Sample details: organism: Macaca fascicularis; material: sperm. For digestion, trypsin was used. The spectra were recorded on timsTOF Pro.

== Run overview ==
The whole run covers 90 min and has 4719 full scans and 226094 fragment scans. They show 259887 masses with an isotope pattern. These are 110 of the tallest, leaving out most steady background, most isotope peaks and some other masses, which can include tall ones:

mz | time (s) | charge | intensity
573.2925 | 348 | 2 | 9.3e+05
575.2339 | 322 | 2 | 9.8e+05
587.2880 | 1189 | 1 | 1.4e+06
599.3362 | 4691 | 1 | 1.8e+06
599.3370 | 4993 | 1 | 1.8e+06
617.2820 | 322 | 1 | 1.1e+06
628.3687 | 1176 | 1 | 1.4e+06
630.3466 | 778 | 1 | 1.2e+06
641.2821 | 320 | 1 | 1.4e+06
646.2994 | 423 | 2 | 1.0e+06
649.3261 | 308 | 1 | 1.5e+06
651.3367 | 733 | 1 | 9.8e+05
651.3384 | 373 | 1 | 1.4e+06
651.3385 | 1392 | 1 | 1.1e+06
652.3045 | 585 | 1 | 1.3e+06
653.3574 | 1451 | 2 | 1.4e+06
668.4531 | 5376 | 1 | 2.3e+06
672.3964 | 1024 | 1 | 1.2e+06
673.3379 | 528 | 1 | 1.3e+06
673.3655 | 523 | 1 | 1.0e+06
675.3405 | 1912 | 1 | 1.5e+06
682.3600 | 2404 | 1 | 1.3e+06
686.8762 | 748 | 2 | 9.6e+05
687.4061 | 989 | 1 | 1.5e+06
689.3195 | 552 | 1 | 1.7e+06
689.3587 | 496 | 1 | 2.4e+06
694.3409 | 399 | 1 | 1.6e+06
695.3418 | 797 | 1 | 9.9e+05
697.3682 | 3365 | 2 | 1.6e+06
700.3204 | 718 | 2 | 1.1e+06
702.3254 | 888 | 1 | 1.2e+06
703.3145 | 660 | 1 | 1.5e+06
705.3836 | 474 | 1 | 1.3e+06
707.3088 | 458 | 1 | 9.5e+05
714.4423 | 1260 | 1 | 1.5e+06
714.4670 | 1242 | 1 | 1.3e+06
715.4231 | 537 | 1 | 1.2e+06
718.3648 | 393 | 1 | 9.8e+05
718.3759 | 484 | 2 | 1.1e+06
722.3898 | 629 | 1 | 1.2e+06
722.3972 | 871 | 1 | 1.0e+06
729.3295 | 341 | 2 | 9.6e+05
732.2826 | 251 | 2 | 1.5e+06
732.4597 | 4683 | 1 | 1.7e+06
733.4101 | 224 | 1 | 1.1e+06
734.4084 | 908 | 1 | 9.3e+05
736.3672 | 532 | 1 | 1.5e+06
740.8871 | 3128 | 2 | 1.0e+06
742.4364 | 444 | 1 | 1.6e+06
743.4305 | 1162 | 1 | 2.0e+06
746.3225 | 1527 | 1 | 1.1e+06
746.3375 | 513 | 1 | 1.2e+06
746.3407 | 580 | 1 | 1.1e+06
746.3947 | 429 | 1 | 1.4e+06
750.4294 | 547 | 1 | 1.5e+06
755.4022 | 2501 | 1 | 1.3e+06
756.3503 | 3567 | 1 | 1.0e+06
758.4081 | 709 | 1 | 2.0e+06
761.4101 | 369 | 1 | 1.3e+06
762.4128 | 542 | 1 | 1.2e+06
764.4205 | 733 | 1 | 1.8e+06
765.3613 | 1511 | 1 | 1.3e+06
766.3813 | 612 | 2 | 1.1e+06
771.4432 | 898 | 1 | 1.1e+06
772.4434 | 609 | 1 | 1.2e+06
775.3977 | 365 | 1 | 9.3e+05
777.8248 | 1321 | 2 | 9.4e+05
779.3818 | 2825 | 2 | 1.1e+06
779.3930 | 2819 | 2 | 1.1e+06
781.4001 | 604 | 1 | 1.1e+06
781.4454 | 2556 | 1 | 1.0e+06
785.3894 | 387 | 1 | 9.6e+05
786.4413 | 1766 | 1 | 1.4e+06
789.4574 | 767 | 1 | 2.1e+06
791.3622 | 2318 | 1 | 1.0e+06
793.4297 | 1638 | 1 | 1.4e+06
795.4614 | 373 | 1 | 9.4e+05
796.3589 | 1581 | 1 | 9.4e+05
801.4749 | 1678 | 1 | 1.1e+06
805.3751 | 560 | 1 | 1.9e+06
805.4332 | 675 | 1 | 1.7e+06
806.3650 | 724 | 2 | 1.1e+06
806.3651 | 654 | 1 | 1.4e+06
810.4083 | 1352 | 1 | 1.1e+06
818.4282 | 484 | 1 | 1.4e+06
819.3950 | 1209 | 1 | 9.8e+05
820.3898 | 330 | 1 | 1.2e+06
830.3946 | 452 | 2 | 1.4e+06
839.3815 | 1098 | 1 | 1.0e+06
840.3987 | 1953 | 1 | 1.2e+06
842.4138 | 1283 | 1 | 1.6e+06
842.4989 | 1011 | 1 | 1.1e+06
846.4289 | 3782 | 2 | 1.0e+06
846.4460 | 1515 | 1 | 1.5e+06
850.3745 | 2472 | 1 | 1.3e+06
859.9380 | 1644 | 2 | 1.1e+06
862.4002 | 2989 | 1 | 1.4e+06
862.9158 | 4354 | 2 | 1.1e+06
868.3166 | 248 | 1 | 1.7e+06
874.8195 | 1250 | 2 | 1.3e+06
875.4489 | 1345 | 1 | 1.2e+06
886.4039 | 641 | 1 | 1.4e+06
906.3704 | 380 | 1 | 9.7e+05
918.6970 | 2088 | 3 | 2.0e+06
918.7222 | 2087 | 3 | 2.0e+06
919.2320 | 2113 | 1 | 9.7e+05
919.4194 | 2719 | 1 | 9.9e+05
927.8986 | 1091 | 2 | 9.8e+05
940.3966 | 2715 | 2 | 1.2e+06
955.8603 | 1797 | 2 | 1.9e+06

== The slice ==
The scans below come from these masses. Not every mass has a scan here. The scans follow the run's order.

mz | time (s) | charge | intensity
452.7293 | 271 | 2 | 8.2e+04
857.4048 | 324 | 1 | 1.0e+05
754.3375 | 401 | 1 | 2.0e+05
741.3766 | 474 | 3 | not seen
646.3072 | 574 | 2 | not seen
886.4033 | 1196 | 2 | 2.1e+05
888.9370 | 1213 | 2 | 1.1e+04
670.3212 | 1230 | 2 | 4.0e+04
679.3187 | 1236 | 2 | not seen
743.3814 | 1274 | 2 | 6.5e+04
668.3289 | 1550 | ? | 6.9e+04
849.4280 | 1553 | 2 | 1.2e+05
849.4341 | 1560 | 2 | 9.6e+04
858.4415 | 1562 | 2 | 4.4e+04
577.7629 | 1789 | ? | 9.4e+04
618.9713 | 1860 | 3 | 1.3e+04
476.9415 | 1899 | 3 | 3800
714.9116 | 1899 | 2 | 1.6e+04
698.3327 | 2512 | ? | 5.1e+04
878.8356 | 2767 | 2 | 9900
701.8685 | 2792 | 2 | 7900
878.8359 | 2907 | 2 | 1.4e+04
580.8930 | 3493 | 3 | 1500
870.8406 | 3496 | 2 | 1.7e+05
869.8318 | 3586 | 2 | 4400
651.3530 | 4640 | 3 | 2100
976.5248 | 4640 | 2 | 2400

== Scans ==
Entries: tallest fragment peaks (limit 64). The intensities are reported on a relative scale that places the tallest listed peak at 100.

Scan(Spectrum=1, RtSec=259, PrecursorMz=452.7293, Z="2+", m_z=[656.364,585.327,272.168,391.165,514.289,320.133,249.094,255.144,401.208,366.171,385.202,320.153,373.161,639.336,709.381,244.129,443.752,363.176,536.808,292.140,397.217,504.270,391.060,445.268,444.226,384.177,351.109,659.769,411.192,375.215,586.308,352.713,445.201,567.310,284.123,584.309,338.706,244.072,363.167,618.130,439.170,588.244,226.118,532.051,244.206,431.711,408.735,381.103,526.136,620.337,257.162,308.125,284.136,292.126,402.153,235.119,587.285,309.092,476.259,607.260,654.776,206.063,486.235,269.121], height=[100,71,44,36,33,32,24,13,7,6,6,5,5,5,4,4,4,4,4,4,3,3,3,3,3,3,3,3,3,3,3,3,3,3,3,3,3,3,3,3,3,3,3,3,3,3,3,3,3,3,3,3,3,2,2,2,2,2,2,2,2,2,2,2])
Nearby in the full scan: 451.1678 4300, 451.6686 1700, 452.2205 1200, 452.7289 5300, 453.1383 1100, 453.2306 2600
Top candidate: [Glu->pyro-Glu]-EHAALEPR
P(correct): 0.90
Peak assignments:
656.364: y(6)
585.327: y(5)
272.168: y(2)
391.165: b(4)
514.289: y(4)
320.133: b(3)
249.094: b(2)
255.144: y(2)-NH3
401.208: y(3)
385.202: AALE internal
373.161: b(4)-H2O
639.336: y(6)-NH3
292.140: a(3)
397.217: y(7)++
384.177: y(3)-NH3
567.310: y(5)-H2O
486.235: b(5)-H2O

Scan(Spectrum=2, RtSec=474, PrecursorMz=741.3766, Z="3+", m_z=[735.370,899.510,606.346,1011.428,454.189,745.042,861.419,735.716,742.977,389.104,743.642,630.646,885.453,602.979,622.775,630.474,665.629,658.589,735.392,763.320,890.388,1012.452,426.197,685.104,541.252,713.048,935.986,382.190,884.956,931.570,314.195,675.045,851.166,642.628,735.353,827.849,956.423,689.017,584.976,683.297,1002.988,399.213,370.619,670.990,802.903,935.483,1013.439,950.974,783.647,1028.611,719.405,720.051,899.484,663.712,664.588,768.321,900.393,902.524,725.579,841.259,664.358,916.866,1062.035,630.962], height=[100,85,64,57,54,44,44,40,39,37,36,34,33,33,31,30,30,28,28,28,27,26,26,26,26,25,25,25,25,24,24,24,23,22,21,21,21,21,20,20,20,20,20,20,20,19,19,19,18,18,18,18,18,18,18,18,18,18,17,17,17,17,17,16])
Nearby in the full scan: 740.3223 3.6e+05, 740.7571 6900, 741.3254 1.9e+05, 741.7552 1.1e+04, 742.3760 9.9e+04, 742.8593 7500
Top candidate: TGGHTSSTGPQPSKPSITPVSAK
P(correct): 0.60
Peak assignments:
735.370: p-H2O+++
899.510: y(9)
606.346: y(12)++
1011.428: b(11)
861.419: b(18)++
735.716: p-NH3+++
885.453: y(18)++ isotope
935.986: y(19)++ isotope
884.956: y(18)++
1002.988: b(21)++
935.483: y(19)++
950.974: b(20)-NH3++
768.321: b(9)-H2O

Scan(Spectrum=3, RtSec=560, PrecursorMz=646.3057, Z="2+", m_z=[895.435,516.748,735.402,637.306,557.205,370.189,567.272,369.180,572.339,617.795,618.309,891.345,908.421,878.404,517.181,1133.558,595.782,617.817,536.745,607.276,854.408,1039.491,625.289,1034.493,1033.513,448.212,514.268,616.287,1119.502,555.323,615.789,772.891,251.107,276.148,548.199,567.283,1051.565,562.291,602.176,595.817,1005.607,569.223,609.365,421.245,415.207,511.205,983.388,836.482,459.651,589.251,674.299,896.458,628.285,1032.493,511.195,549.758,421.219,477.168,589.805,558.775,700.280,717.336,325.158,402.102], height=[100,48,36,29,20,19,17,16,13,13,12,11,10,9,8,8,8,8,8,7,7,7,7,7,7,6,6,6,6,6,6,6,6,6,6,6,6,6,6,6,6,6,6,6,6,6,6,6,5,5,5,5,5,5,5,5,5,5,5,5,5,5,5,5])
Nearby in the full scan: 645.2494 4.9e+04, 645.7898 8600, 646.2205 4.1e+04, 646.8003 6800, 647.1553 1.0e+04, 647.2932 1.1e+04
Top candidate: GTTHC[Carbamidomethyl]YNGLLR
P(correct): 0.99
Peak assignments:
895.435: y(7)
516.748: y(8)++
735.402: y(6)
637.306: p-H2O++
557.205: b(5)
572.339: y(5)
617.795: y(10)++
891.345: b(8)
878.404: y(7)-NH3
1133.558: y(9)
448.212: YNGL internal
555.323: y(5)-NH3
567.283: y(9)++
1032.493: y(8)
558.775: y(9)-NH3++

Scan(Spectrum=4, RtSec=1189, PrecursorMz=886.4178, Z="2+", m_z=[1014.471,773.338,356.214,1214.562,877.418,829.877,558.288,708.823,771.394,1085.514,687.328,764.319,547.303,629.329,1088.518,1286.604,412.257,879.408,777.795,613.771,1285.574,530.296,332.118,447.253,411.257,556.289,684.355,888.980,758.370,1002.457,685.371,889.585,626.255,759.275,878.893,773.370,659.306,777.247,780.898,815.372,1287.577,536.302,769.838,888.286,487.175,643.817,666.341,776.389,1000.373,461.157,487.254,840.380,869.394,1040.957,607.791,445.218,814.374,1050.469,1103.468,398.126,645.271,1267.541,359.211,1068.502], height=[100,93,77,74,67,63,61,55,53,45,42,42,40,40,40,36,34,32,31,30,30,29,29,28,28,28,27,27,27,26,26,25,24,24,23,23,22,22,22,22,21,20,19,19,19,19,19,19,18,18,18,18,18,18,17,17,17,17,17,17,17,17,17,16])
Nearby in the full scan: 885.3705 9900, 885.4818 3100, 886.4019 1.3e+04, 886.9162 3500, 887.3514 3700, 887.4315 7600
Top candidate: LLEMAEAQDSHTEVAK
P(correct): 0.99
Peak assignments:
1014.471: y(9)
773.338: y(14)++
356.214: b(3)
1214.562: y(11)
877.418: p-H2O++
829.877: y(15)++
558.288: b(5)
708.823: y(13)++
771.394: y(7)
1085.514: y(10)
687.328: b(6)
764.319: y(14)-H2O++
547.303: y(5)
1285.574: y(12)
530.296: a(5)
684.355: y(6)
758.370: b(7)
666.341: y(6)-H2O
487.254: b(4)
869.394: b(8)-NH3
607.791: y(11)++
1068.502: y(10)-NH3

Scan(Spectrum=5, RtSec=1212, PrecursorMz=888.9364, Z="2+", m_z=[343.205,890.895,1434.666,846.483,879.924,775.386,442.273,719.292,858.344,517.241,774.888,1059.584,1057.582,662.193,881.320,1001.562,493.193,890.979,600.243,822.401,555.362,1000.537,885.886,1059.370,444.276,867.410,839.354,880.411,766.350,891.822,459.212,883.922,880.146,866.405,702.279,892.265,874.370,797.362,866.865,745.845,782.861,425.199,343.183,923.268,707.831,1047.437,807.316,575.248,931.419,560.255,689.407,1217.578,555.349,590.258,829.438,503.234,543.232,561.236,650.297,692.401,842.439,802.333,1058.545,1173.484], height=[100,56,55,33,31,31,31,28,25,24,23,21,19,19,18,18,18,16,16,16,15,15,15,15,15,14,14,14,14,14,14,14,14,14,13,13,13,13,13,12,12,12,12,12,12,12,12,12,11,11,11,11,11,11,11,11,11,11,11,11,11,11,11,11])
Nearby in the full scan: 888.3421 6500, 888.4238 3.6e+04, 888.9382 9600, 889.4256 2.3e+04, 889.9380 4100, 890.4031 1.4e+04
Top candidate: TQQTTC[Carbamidomethyl]GPGPGHLVPAR
P(correct): 0.90
Peak assignments:
343.205: y(3)
1434.666: b(14)
846.483: y(8)
879.924: p-H2O++
442.273: y(4)
1057.582: y(11)
555.362: y(5)
880.411: p-NH3++
766.350: b(15)++
459.212: b(4)
702.279: b(6)-H2O
874.370: b(8)
560.255: b(5)
543.232: b(5)-NH3
692.401: y(6)

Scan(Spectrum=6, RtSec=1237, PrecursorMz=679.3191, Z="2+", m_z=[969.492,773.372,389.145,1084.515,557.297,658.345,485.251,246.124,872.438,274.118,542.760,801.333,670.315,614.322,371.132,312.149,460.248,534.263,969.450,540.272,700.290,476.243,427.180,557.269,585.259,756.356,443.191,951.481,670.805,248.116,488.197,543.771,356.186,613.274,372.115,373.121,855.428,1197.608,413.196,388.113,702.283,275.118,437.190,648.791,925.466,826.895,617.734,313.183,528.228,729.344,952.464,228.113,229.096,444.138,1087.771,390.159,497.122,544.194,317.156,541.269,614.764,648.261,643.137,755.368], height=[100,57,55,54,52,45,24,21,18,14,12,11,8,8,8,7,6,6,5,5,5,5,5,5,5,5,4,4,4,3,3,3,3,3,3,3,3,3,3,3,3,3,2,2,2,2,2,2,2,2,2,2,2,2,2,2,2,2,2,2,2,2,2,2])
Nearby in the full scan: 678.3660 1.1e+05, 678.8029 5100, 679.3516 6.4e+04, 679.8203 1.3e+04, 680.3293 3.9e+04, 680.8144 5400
Top candidate: C[Carbamidomethyl]LDPVDTPSPTR
P(correct): 0.99
Peak assignments:
969.492: y(9)
773.372: y(7)
389.145: b(3)
1084.515: y(10)
557.297: y(5)
658.345: y(6)
485.251: y(9)++
246.124: a(2)
872.438: y(8)
274.118: b(2)
542.760: y(10)++
801.333: b(7)
670.315: p-H2O++
371.132: b(3)-H2O
460.248: y(4)
540.272: y(5)-NH3
700.290: b(6)
476.243: y(9)-H2O++
427.180: DPVD internal
557.269: a(5)
585.259: b(5)
951.481: y(9)-H2O
670.805: p-NH3++
356.186: y(3)-NH3
1197.608: y(11)
413.196: PVDT internal
952.464: y(9)-NH3
755.368: y(7)-H2O

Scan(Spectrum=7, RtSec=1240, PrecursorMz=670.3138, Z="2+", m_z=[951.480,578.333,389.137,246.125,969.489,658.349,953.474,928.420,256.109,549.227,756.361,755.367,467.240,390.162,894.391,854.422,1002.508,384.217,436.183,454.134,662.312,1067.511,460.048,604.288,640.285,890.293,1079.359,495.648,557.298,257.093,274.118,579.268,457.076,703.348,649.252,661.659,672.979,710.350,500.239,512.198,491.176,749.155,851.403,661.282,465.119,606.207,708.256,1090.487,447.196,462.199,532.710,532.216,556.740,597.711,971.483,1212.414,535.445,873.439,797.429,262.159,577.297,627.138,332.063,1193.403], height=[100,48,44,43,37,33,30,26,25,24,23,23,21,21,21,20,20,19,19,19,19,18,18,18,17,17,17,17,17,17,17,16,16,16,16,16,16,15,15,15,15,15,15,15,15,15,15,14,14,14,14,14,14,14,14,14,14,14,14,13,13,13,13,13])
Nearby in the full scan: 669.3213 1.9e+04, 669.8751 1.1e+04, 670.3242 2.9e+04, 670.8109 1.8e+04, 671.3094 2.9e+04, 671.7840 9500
Compared with scan 6, the neutral mass is about 18.01 Da lighter. Shared peaks include that scan's b(2), b(3), y(5) and y(6). Moved by the same mass: scan 6's y(7) to 755.367, y(8) to 854.422, y(9) to 951.480.
Top candidate: C[Carbamidomethyl]LDPVD[Dehydrated]TPSPTR
P(correct): 0.85
Lower-ranked matches: C[Carbamidomethyl]LDPVDT[Dehydrated]PSPTR (prob. 0.05)
The fragments leave the site open.
Peak assignments (first sequence):
951.480: y(9)
389.137: b(3)
246.125: a(2)
658.349: y(6)
256.109: b(2)-H2O
755.367: y(7)
467.240: y(9)-H2O++
854.422: y(8)
557.298: y(5)
274.118: b(2)
579.268: PVD[Dehydrated]TPS internal

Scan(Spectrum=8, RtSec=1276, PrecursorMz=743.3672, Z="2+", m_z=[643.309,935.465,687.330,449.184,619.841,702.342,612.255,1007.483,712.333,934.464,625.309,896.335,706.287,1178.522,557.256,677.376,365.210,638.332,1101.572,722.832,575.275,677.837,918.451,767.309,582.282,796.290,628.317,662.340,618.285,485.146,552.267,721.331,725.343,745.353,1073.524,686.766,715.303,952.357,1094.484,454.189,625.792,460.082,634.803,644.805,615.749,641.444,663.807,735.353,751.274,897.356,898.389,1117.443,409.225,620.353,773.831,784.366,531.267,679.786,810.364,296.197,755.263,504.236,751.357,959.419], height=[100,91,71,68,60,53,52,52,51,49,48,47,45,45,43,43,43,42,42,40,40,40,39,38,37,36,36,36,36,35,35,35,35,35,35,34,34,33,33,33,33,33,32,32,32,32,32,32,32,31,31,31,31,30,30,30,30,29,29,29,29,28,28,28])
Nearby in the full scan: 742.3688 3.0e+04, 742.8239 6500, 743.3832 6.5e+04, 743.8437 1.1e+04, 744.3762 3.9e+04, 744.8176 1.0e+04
Top candidate: SLDVHEETISVEK
P(correct): 0.35
Peak assignments:
643.309: y(11)++
934.464: y(8)
634.803: y(11)-NH3++
810.364: b(7)

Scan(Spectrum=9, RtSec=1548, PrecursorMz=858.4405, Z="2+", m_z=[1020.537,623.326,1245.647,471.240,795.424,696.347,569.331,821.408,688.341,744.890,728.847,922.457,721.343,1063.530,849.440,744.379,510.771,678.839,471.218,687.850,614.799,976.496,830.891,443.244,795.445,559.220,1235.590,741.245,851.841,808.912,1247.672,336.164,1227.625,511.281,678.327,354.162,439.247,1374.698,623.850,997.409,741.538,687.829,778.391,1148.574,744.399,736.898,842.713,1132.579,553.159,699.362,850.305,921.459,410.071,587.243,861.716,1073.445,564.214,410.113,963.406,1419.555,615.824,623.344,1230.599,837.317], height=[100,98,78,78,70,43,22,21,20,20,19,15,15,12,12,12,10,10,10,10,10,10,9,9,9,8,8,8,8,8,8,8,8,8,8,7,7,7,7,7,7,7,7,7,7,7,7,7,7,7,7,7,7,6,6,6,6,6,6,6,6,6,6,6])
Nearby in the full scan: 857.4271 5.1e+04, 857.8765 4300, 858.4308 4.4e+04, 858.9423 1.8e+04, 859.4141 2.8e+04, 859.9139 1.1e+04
Top candidate: VEIEPQPQPEPTPVR
P(correct): 0.99
Peak assignments:
1020.537: y(9)
623.326: y(11)++
1245.647: y(11)
471.240: b(4)
795.424: y(7)
696.347: b(6)
569.331: y(5)
849.440: p-H2O++
510.771: y(9)++
678.839: y(12)-H2O++
687.850: y(12)++
443.244: a(4)
808.912: y(14)++
1227.625: y(11)-H2O
678.327: b(6)-H2O
1374.698: y(12)
778.391: y(7)-NH3
1148.574: y(10)
744.399: y(13)++
921.459: b(8)

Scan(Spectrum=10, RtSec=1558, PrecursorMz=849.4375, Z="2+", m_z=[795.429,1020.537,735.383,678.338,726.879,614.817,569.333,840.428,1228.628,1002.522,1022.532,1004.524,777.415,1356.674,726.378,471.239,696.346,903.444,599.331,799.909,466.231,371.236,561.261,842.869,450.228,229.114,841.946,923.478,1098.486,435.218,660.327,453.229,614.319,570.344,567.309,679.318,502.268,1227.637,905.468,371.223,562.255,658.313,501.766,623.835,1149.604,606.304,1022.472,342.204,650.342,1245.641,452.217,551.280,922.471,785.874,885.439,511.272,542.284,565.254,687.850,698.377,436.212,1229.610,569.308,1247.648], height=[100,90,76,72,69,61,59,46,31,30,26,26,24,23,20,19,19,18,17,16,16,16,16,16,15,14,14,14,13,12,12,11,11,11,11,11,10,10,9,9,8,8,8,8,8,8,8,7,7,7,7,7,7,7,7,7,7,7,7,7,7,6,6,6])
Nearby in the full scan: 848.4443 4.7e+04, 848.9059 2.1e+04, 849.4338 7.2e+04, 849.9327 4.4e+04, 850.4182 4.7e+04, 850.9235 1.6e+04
Compared with scan 9, this peptide measures about 18.01 Da lighter. Shared peaks include scan 9's y(5), y(7), y(9) and y(11). Shifted by that mass, divided by the ion's charge: that scan's b(4) to 453.229, b(6) to 678.338, b(8) to 903.444, y(12) to 1356.674, y(13)++ to 735.383.
Top candidate: VEIE[Dehydrated]PQPQPEPTPVR
P(correct): 0.80
Peak assignments:
795.429: y(7)
1020.537: y(9)
735.383: y(13)++
678.338: b(6)
726.879: y(13)-NH3++
614.817: y(11)-NH3++
569.333: y(5)
840.428: p-H2O++
1228.628: y(11)-NH3
1002.522: y(9)-H2O
777.415: y(7)-H2O
1356.674: y(12)
726.378: y(13)-H2O++
903.444: b(8)
799.909: y(14)++
371.236: y(3)
450.228: IE[Dehydrated]PQ internal
229.114: b(2)
923.478: y(8)
435.218: b(4)-H2O
660.327: b(6)-H2O
453.229: b(4)
614.319: y(11)-H2O++
502.268: y(9)-H2O++ isotope
1227.637: y(11)-H2O
905.468: y(8)-H2O
501.766: y(9)-H2O++
342.204: b(3)
650.342: a(6)
1245.641: y(11)
885.439: b(8)-H2O
698.377: y(6)

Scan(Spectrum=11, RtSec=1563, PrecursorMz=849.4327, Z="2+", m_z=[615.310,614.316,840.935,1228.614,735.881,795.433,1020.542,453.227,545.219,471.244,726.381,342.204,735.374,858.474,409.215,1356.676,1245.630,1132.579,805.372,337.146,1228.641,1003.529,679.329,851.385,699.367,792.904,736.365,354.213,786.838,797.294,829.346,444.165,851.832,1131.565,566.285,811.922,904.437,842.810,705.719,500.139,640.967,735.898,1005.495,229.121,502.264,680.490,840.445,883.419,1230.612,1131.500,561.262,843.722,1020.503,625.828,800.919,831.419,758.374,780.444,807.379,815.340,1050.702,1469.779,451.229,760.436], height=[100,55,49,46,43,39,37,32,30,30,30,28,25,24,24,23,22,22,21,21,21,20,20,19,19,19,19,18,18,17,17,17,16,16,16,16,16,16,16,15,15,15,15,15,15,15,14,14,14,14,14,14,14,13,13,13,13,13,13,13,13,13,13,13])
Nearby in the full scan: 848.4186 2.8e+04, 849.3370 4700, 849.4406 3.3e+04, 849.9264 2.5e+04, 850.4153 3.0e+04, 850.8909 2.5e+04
Top candidate: unassigned

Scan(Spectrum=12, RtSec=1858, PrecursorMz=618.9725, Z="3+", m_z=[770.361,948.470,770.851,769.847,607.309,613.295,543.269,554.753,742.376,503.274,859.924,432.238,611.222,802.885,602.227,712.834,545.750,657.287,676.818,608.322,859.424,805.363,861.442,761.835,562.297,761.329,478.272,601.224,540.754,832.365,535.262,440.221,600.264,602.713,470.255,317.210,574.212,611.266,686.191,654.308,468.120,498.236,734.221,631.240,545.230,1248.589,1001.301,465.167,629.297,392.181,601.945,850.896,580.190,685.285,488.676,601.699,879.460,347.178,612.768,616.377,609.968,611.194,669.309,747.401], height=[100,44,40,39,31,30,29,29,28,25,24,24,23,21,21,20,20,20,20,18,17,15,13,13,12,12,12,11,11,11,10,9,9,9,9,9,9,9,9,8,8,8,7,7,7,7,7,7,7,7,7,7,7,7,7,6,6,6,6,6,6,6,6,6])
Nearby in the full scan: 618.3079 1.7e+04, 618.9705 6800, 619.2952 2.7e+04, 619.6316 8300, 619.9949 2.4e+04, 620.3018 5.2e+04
Top candidate: HLNLEYHSNMIADAVK
P(correct): 0.99
Peak assignments:
770.361: b(6)
948.470: y(9)
769.847: b(13)++
607.309: b(5)
613.295: p-NH3+++
543.269: y(10)++
554.753: b(9)++
742.376: a(6)
503.274: y(5)
859.924: y(15)++ isotope
432.238: y(4)
802.885: y(14)++
545.750: b(9)-H2O++
676.818: b(11)++
859.424: y(15)++
805.363: b(14)++
861.442: y(8)
761.835: b(13)-NH3++ isotope
761.329: b(13)-NH3++
478.272: b(4)
470.255: LNLE internal
317.210: y(3)
611.266: b(10)-H2O++
1248.589: y(11)
850.896: y(15)-NH3++
347.178: b(3)-H2O
747.401: y(7)

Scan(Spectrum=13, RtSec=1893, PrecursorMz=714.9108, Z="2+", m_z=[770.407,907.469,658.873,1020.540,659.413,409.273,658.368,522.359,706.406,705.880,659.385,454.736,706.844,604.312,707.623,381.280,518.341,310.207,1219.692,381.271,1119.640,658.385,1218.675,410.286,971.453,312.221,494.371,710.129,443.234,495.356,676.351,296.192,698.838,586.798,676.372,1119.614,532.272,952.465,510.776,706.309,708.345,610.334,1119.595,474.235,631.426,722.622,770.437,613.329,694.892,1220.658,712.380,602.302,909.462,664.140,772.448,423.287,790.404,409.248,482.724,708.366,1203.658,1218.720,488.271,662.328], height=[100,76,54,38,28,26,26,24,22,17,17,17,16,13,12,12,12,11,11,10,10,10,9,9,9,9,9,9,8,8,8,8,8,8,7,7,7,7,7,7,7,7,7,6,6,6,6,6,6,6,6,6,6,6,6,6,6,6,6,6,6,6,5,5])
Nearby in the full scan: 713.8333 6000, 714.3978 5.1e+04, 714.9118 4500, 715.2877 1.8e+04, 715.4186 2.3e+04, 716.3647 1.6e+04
Top candidate: LPVVLHGPQALER
P(correct): 0.99
Peak assignments:
770.407: y(7)
907.469: y(8)
1020.540: y(9)
659.413: b(6)
409.273: b(4)
522.359: b(5)
706.406: p-NH3++
381.280: a(4)
310.207: b(3)
658.385: y(12)++
1218.675: y(11)
296.192: PVV internal
1119.614: y(10)
510.776: y(9)++
631.426: a(6)
488.271: y(4)

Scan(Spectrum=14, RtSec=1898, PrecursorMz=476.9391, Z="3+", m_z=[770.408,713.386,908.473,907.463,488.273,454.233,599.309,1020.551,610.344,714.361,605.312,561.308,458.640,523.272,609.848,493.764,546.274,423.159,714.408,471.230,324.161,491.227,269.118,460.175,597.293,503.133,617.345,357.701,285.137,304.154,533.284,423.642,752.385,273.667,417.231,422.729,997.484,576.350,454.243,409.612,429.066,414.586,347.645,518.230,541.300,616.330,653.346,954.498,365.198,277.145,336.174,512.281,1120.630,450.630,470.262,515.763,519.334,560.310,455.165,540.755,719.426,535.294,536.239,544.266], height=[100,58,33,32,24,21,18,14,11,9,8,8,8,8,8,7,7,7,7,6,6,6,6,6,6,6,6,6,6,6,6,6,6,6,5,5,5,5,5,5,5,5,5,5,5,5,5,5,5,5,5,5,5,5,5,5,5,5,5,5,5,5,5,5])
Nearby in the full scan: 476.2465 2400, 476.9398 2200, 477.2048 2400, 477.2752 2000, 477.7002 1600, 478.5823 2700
The same neutral mass as scan 13, at another charge and at about the same time. Shared peaks include scan 13's y(4), y(7), y(8) and y(9).
Top candidate: LPVVLHGPQALER
P(correct): 0.90
Peak assignments:
770.408: y(7)
713.386: y(6)
908.473: y(8) isotope
907.463: y(8)
488.273: y(4)
599.309: y(5)-NH3
1020.551: y(9)
610.344: y(11)++ isotope
609.848: y(11)++
304.154: y(2)
752.385: y(7)-H2O
454.243: y(8)++
616.330: y(5)
470.262: y(4)-H2O
560.310: y(10)++

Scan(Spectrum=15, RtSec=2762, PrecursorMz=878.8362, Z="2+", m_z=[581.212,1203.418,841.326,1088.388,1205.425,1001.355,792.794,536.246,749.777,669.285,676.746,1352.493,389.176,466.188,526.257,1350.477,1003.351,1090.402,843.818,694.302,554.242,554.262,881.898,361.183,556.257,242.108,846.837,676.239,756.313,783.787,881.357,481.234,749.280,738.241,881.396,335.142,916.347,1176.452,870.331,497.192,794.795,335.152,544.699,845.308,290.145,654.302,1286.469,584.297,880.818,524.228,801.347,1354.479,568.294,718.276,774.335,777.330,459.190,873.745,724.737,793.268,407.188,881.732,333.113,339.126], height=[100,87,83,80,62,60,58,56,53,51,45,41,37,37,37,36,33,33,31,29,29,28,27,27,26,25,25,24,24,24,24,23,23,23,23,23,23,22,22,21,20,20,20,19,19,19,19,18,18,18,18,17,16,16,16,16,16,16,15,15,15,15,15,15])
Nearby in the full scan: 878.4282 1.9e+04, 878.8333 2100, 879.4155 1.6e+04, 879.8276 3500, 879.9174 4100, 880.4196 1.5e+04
Top candidate: ATSFFDSC[Carbamidomethyl]M[Oxidation]LDMC[Carbamidomethyl]R
P(correct): 0.99
Peak assignments:
581.212: y(4)
1203.418: y(9)
841.326: y(6)
1088.388: y(8)
1001.355: y(7)
792.794: y(12)++
536.246: b(5)-H2O
669.285: b(6)
389.176: b(4)-H2O
466.188: y(3)
1350.477: y(10)
694.302: y(5)
554.262: b(5)
242.108: b(3)-H2O
846.837: p-CH4SO++
756.313: b(7)
783.787: y(12)-H2O++
749.280: y(11)++
916.347: b(8)
1176.452: b(10)
870.331: p-NH3++
335.152: y(2)
544.699: y(8)++
777.330: y(6)-CH4SO
407.188: b(4)

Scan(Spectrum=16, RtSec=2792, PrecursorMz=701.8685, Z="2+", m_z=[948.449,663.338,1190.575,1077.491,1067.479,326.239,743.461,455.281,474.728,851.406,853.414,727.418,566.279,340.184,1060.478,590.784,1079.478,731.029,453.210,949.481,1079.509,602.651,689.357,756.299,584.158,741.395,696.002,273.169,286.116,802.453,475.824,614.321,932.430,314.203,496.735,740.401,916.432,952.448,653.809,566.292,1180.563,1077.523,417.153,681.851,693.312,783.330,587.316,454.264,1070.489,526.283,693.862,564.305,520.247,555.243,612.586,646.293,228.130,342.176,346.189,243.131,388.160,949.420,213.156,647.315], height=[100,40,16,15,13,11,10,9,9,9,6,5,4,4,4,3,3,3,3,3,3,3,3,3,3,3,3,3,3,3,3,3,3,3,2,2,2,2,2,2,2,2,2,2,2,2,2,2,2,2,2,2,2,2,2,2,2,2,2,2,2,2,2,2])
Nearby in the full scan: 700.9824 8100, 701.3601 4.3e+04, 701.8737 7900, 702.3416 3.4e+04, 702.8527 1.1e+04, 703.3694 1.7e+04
Top candidate: VIIEPGMPLYDR
P(correct): 0.99
Peak assignments:
948.449: y(8)
663.338: y(5)
1190.575: y(10)
1077.491: y(9)
326.239: b(3)
455.281: b(4)
474.728: y(8)++
851.406: y(7)
340.184: IEP internal
740.401: b(7)
566.292: y(4)
243.131: IE internal
213.156: b(2)

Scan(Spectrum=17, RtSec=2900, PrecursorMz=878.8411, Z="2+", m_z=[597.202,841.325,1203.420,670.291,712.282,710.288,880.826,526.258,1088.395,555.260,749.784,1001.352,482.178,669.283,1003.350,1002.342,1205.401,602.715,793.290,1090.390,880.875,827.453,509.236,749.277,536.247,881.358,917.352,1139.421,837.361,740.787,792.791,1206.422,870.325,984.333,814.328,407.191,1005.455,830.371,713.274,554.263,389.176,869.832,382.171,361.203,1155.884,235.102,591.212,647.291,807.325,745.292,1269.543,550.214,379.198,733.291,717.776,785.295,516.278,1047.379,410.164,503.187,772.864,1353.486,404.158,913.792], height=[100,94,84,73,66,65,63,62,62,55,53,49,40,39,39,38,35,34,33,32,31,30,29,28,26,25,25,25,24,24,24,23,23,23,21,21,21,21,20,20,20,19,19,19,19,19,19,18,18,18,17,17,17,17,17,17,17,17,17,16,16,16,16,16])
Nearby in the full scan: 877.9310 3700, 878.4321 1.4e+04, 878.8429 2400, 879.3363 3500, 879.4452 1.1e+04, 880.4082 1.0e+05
The same precursor as scan 15, but 2 min later. A modification may sit on another residue here, which would move the fragments between the two sites. The peaks in common include scan 15's b(5), b(6), y(6), y(7), y(8), y(9), y(11)++ and y(12)++.
Top candidate: ATSFFDSC[Carbamidomethyl]MLDM[Oxidation]C[Carbamidomethyl]R
P(correct): 0.90
Peak assignments:
597.202: y(4)
841.325: y(6)
1203.420: y(9)
710.288: y(5)
526.258: a(5)
1088.395: y(8)
1001.352: y(7)
482.178: y(3)
669.283: b(6)
793.290: y(12)++ isotope
749.277: y(11)++
536.247: b(5)-H2O
1139.421: y(9)-CH4SO
792.791: y(12)++
870.325: p-NH3++
984.333: y(7)-NH3
407.191: b(4)
554.263: b(5)
389.176: b(4)-H2O
869.832: p-H2O++
382.171: SFF internal
1047.379: b(9)
410.164: FFD internal

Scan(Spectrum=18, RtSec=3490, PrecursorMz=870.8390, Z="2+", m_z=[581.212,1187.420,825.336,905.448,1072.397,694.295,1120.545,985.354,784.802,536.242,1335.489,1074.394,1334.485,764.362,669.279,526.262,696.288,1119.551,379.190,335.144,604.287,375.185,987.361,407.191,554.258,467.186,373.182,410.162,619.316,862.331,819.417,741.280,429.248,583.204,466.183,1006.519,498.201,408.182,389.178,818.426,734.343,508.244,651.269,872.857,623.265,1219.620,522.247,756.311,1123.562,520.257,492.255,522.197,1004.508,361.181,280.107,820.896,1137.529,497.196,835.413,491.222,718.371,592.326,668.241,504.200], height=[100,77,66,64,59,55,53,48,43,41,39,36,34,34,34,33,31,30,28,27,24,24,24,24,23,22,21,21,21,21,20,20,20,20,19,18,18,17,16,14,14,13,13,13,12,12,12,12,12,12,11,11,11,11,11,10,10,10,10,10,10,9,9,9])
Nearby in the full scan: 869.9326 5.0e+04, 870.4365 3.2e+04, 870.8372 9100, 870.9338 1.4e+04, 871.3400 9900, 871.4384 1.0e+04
Relative to scan 15, this peptide measures about 15.99 Da lighter. The peaks in common include that scan's b(4), b(5), b(6), b(7), y(2), y(3), y(4) and y(5). Shifted by that mass: scan 15's y(6) to 825.336, y(7) to 985.354, y(8) to 1072.397, y(9) to 1187.420, y(10) to 1334.485.
Top candidate: ATSFFDSC[Carbamidomethyl]MLDMC[Carbamidomethyl]R
P(correct): 0.99
Peak assignments:
581.212: y(4)
1187.420: y(9)
825.336: y(6)
1072.397: y(8)
694.295: y(5)
985.354: y(7)
784.802: y(12)++
536.242: b(5)-H2O
1335.489: y(10) isotope
1334.485: y(10)
669.279: b(6)
526.262: a(5)
335.144: y(2)
407.191: b(4)
554.258: b(5)
862.331: p-NH3++
741.280: y(11)++
466.183: y(3)
389.178: b(4)-H2O
651.269: b(6)-H2O
756.311: b(7)
497.196: SFFD internal
Apparently also in the isolation window: VIC[Carbamidomethyl]FVDVSTLNVEDK (2+, m/z 869.43): b(4) 520.257, y(5) 604.287, b(6) 734.343, y(8) 905.448

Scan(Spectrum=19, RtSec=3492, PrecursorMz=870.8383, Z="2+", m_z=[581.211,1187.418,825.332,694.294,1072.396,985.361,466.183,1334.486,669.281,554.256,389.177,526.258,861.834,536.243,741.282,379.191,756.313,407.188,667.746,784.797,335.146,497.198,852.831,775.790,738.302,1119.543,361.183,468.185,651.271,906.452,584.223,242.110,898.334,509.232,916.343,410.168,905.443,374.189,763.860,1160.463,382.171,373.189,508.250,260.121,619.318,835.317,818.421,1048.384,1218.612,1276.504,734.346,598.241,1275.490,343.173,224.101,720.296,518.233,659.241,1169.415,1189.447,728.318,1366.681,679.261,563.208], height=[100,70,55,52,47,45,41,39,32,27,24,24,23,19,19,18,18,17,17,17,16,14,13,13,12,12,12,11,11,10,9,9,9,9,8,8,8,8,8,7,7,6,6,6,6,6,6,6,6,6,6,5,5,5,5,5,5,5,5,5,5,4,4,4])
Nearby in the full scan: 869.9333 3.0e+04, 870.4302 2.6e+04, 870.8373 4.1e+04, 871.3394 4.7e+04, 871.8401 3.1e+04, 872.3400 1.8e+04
The same precursor as scan 18 and at about the same time. Recurring here: that scan's y(5), y(6), y(7), y(8), y(9), y(10), y(11)++ and y(12)++.
Top candidate: ATSFFDSC[Carbamidomethyl]MLDMC[Carbamidomethyl]R
P(correct): 0.99
Peak assignments:
581.211: y(4)
1187.418: y(9)
825.332: y(6)
694.294: y(5)
1072.396: y(8)
985.361: y(7)
466.183: y(3)
1334.486: y(10)
669.281: b(6)
554.256: b(5)
389.177: b(4)-H2O
526.258: a(5)
861.834: p-H2O++
536.243: b(5)-H2O
741.282: y(11)++
379.191: a(4)
756.313: b(7)
407.188: b(4)
667.746: y(10)++
784.797: y(12)++
335.146: y(2)
497.198: SFFD internal
775.790: y(12)-H2O++
738.302: b(7)-H2O
651.271: b(6)-H2O
242.110: b(3)-H2O
898.334: b(8)-H2O
916.343: b(8)
410.168: FFD internal
1160.463: b(10)
382.171: SFF internal
260.121: b(3)
835.317: y(13)++
1275.490: b(11)
1169.415: y(9)-H2O
728.318: a(7)
Apparently also in the isolation window: VIC[Carbamidomethyl]FVDVSTLNVEDK (2+, m/z 869.43): b(3) 373.189, b(5) 619.318, b(6) 734.346, y(7) 818.421, y(8) 905.443, y(10) 1119.543, y(11) 1218.612

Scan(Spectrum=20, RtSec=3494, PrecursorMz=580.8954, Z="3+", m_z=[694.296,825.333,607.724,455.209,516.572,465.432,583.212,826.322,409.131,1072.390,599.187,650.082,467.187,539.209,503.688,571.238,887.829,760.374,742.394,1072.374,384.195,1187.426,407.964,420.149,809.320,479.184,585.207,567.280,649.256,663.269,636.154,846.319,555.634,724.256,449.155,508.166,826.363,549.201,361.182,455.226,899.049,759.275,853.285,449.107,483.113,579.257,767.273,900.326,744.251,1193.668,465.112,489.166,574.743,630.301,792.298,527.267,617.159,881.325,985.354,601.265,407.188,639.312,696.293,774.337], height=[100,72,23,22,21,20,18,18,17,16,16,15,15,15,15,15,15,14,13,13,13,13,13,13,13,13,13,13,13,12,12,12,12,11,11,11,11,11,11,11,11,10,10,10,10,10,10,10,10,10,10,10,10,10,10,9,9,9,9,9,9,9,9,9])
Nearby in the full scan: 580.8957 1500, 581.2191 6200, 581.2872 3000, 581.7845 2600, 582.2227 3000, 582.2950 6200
Same neutral mass as scan 18, at another charge and at about the same time. The peaks in common include that scan's b(4), y(5), y(6), y(7), y(8) and y(9).
Top candidate: ATSFFDSC[Carbamidomethyl]MLDMC[Carbamidomethyl]R
P(correct): 0.90
Peak assignments:
694.296: y(5)
825.333: y(6)
826.322: y(13)-H2O++
1072.390: y(8)
1187.426: y(9)
585.207: y(9)-H2O++
449.155: y(3)-NH3
985.354: y(7)
407.188: b(4)

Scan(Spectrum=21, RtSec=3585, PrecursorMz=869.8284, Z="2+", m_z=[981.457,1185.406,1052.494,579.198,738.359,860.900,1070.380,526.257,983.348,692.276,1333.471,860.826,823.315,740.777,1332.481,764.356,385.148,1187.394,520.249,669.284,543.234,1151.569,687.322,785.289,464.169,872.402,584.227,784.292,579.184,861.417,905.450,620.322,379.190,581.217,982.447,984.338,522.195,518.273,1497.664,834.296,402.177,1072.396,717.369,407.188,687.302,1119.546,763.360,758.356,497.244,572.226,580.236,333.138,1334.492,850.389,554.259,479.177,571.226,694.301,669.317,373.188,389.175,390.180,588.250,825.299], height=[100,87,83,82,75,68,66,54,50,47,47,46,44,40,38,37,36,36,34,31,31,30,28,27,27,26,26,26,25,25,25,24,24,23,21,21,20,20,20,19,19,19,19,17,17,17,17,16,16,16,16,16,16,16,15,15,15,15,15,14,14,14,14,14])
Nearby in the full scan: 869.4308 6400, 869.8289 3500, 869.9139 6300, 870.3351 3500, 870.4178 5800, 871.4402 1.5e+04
Against scan 15, this peptide measures about 18.02 Da lighter. Shared peaks include scan 15's b(4), b(5) and b(6). Shifted by that mass: scan 15's y(6) to 823.315, y(7) to 983.348, y(8) to 1070.380, y(9) to 1185.406, y(10) to 1332.481.
Top candidate: ATSFFDSC[Carbamidomethyl]MLD[Dehydrated]M[Oxidation]C[Carbamidomethyl]R
P(correct): 0.75
Peak assignments:
1185.406: y(9)
579.198: y(4)
1070.380: y(8)
983.348: y(7)
692.276: y(5)
860.826: p-H2O++
823.315: y(6)
1332.481: y(10)
669.284: b(6)
464.169: y(3)-H2O
407.188: b(4)
554.259: b(5)
389.175: b(4)-H2O
825.299: y(13)-H2O++

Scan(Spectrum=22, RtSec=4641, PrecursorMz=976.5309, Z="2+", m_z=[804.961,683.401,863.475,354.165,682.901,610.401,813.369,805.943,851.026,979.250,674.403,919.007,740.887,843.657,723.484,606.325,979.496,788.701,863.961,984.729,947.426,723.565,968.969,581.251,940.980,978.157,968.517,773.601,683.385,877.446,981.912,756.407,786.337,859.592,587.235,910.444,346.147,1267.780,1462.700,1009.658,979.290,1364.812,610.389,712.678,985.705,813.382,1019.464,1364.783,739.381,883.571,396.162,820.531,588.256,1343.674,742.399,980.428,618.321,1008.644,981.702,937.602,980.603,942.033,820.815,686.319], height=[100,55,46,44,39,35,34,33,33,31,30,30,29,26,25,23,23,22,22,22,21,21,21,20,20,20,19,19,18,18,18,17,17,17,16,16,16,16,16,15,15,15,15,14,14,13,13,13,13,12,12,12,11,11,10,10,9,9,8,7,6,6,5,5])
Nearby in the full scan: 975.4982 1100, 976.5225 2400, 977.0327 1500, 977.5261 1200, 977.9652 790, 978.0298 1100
Top candidate: DIDPFPQMATLLPLRPK
P(correct): 0.99
Peak assignments:
804.961: y(14)++
683.401: y(12)++ isotope
682.901: y(12)++
610.401: y(5)
674.403: y(12)-NH3++
919.007: y(16)++
723.484: y(6)
1267.780: y(11)
1364.812: y(12)
813.382: b(7)
588.256: b(5)
1008.644: y(9)
937.602: y(8)

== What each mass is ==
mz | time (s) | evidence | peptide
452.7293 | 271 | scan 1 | [Glu->pyro-Glu]-EHAALEPR
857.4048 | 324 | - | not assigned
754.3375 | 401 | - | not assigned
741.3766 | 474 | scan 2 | TGGHTSSTGPQPSKPSITPVSAK (uncertain)
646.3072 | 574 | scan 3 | GTTHC[Carbamidomethyl]YNGLLR
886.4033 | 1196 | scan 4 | LLEMAEAQDSHTEVAK
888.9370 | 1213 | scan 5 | TQQTTC[Carbamidomethyl]GPGPGHLVPAR
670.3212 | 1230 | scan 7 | C[Carbamidomethyl]LDPVD[Dehydrated]TPSPTR (site uncertain)
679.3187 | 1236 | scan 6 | C[Carbamidomethyl]LDPVDTPSPTR
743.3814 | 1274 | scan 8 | SLDVHEETISVEK (only a guess)
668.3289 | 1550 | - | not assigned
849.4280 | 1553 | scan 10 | VEIE[Dehydrated]PQPQPEPTPVR (uncertain)
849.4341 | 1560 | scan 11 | not assigned
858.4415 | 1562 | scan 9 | VEIEPQPQPEPTPVR
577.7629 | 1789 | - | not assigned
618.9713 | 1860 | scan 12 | HLNLEYHSNMIADAVK
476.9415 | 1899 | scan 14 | LPVVLHGPQALER
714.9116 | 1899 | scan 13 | LPVVLHGPQALER
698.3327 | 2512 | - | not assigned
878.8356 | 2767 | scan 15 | ATSFFDSC[Carbamidomethyl]M[Oxidation]LDMC[Carbamidomethyl]R
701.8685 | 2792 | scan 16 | VIIEPGMPLYDR
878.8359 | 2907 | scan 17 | ATSFFDSC[Carbamidomethyl]MLDM[Oxidation]C[Carbamidomethyl]R
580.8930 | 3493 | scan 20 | ATSFFDSC[Carbamidomethyl]MLDMC[Carbamidomethyl]R
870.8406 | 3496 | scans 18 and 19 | ATSFFDSC[Carbamidomethyl]MLDMC[Carbamidomethyl]R
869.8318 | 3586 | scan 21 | ATSFFDSC[Carbamidomethyl]MLD[Dehydrated]M[Oxidation]C[Carbamidomethyl]R (uncertain)
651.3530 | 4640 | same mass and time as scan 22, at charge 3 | DIDPFPQMATLLPLRPK
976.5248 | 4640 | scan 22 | DIDPFPQMATLLPLRPK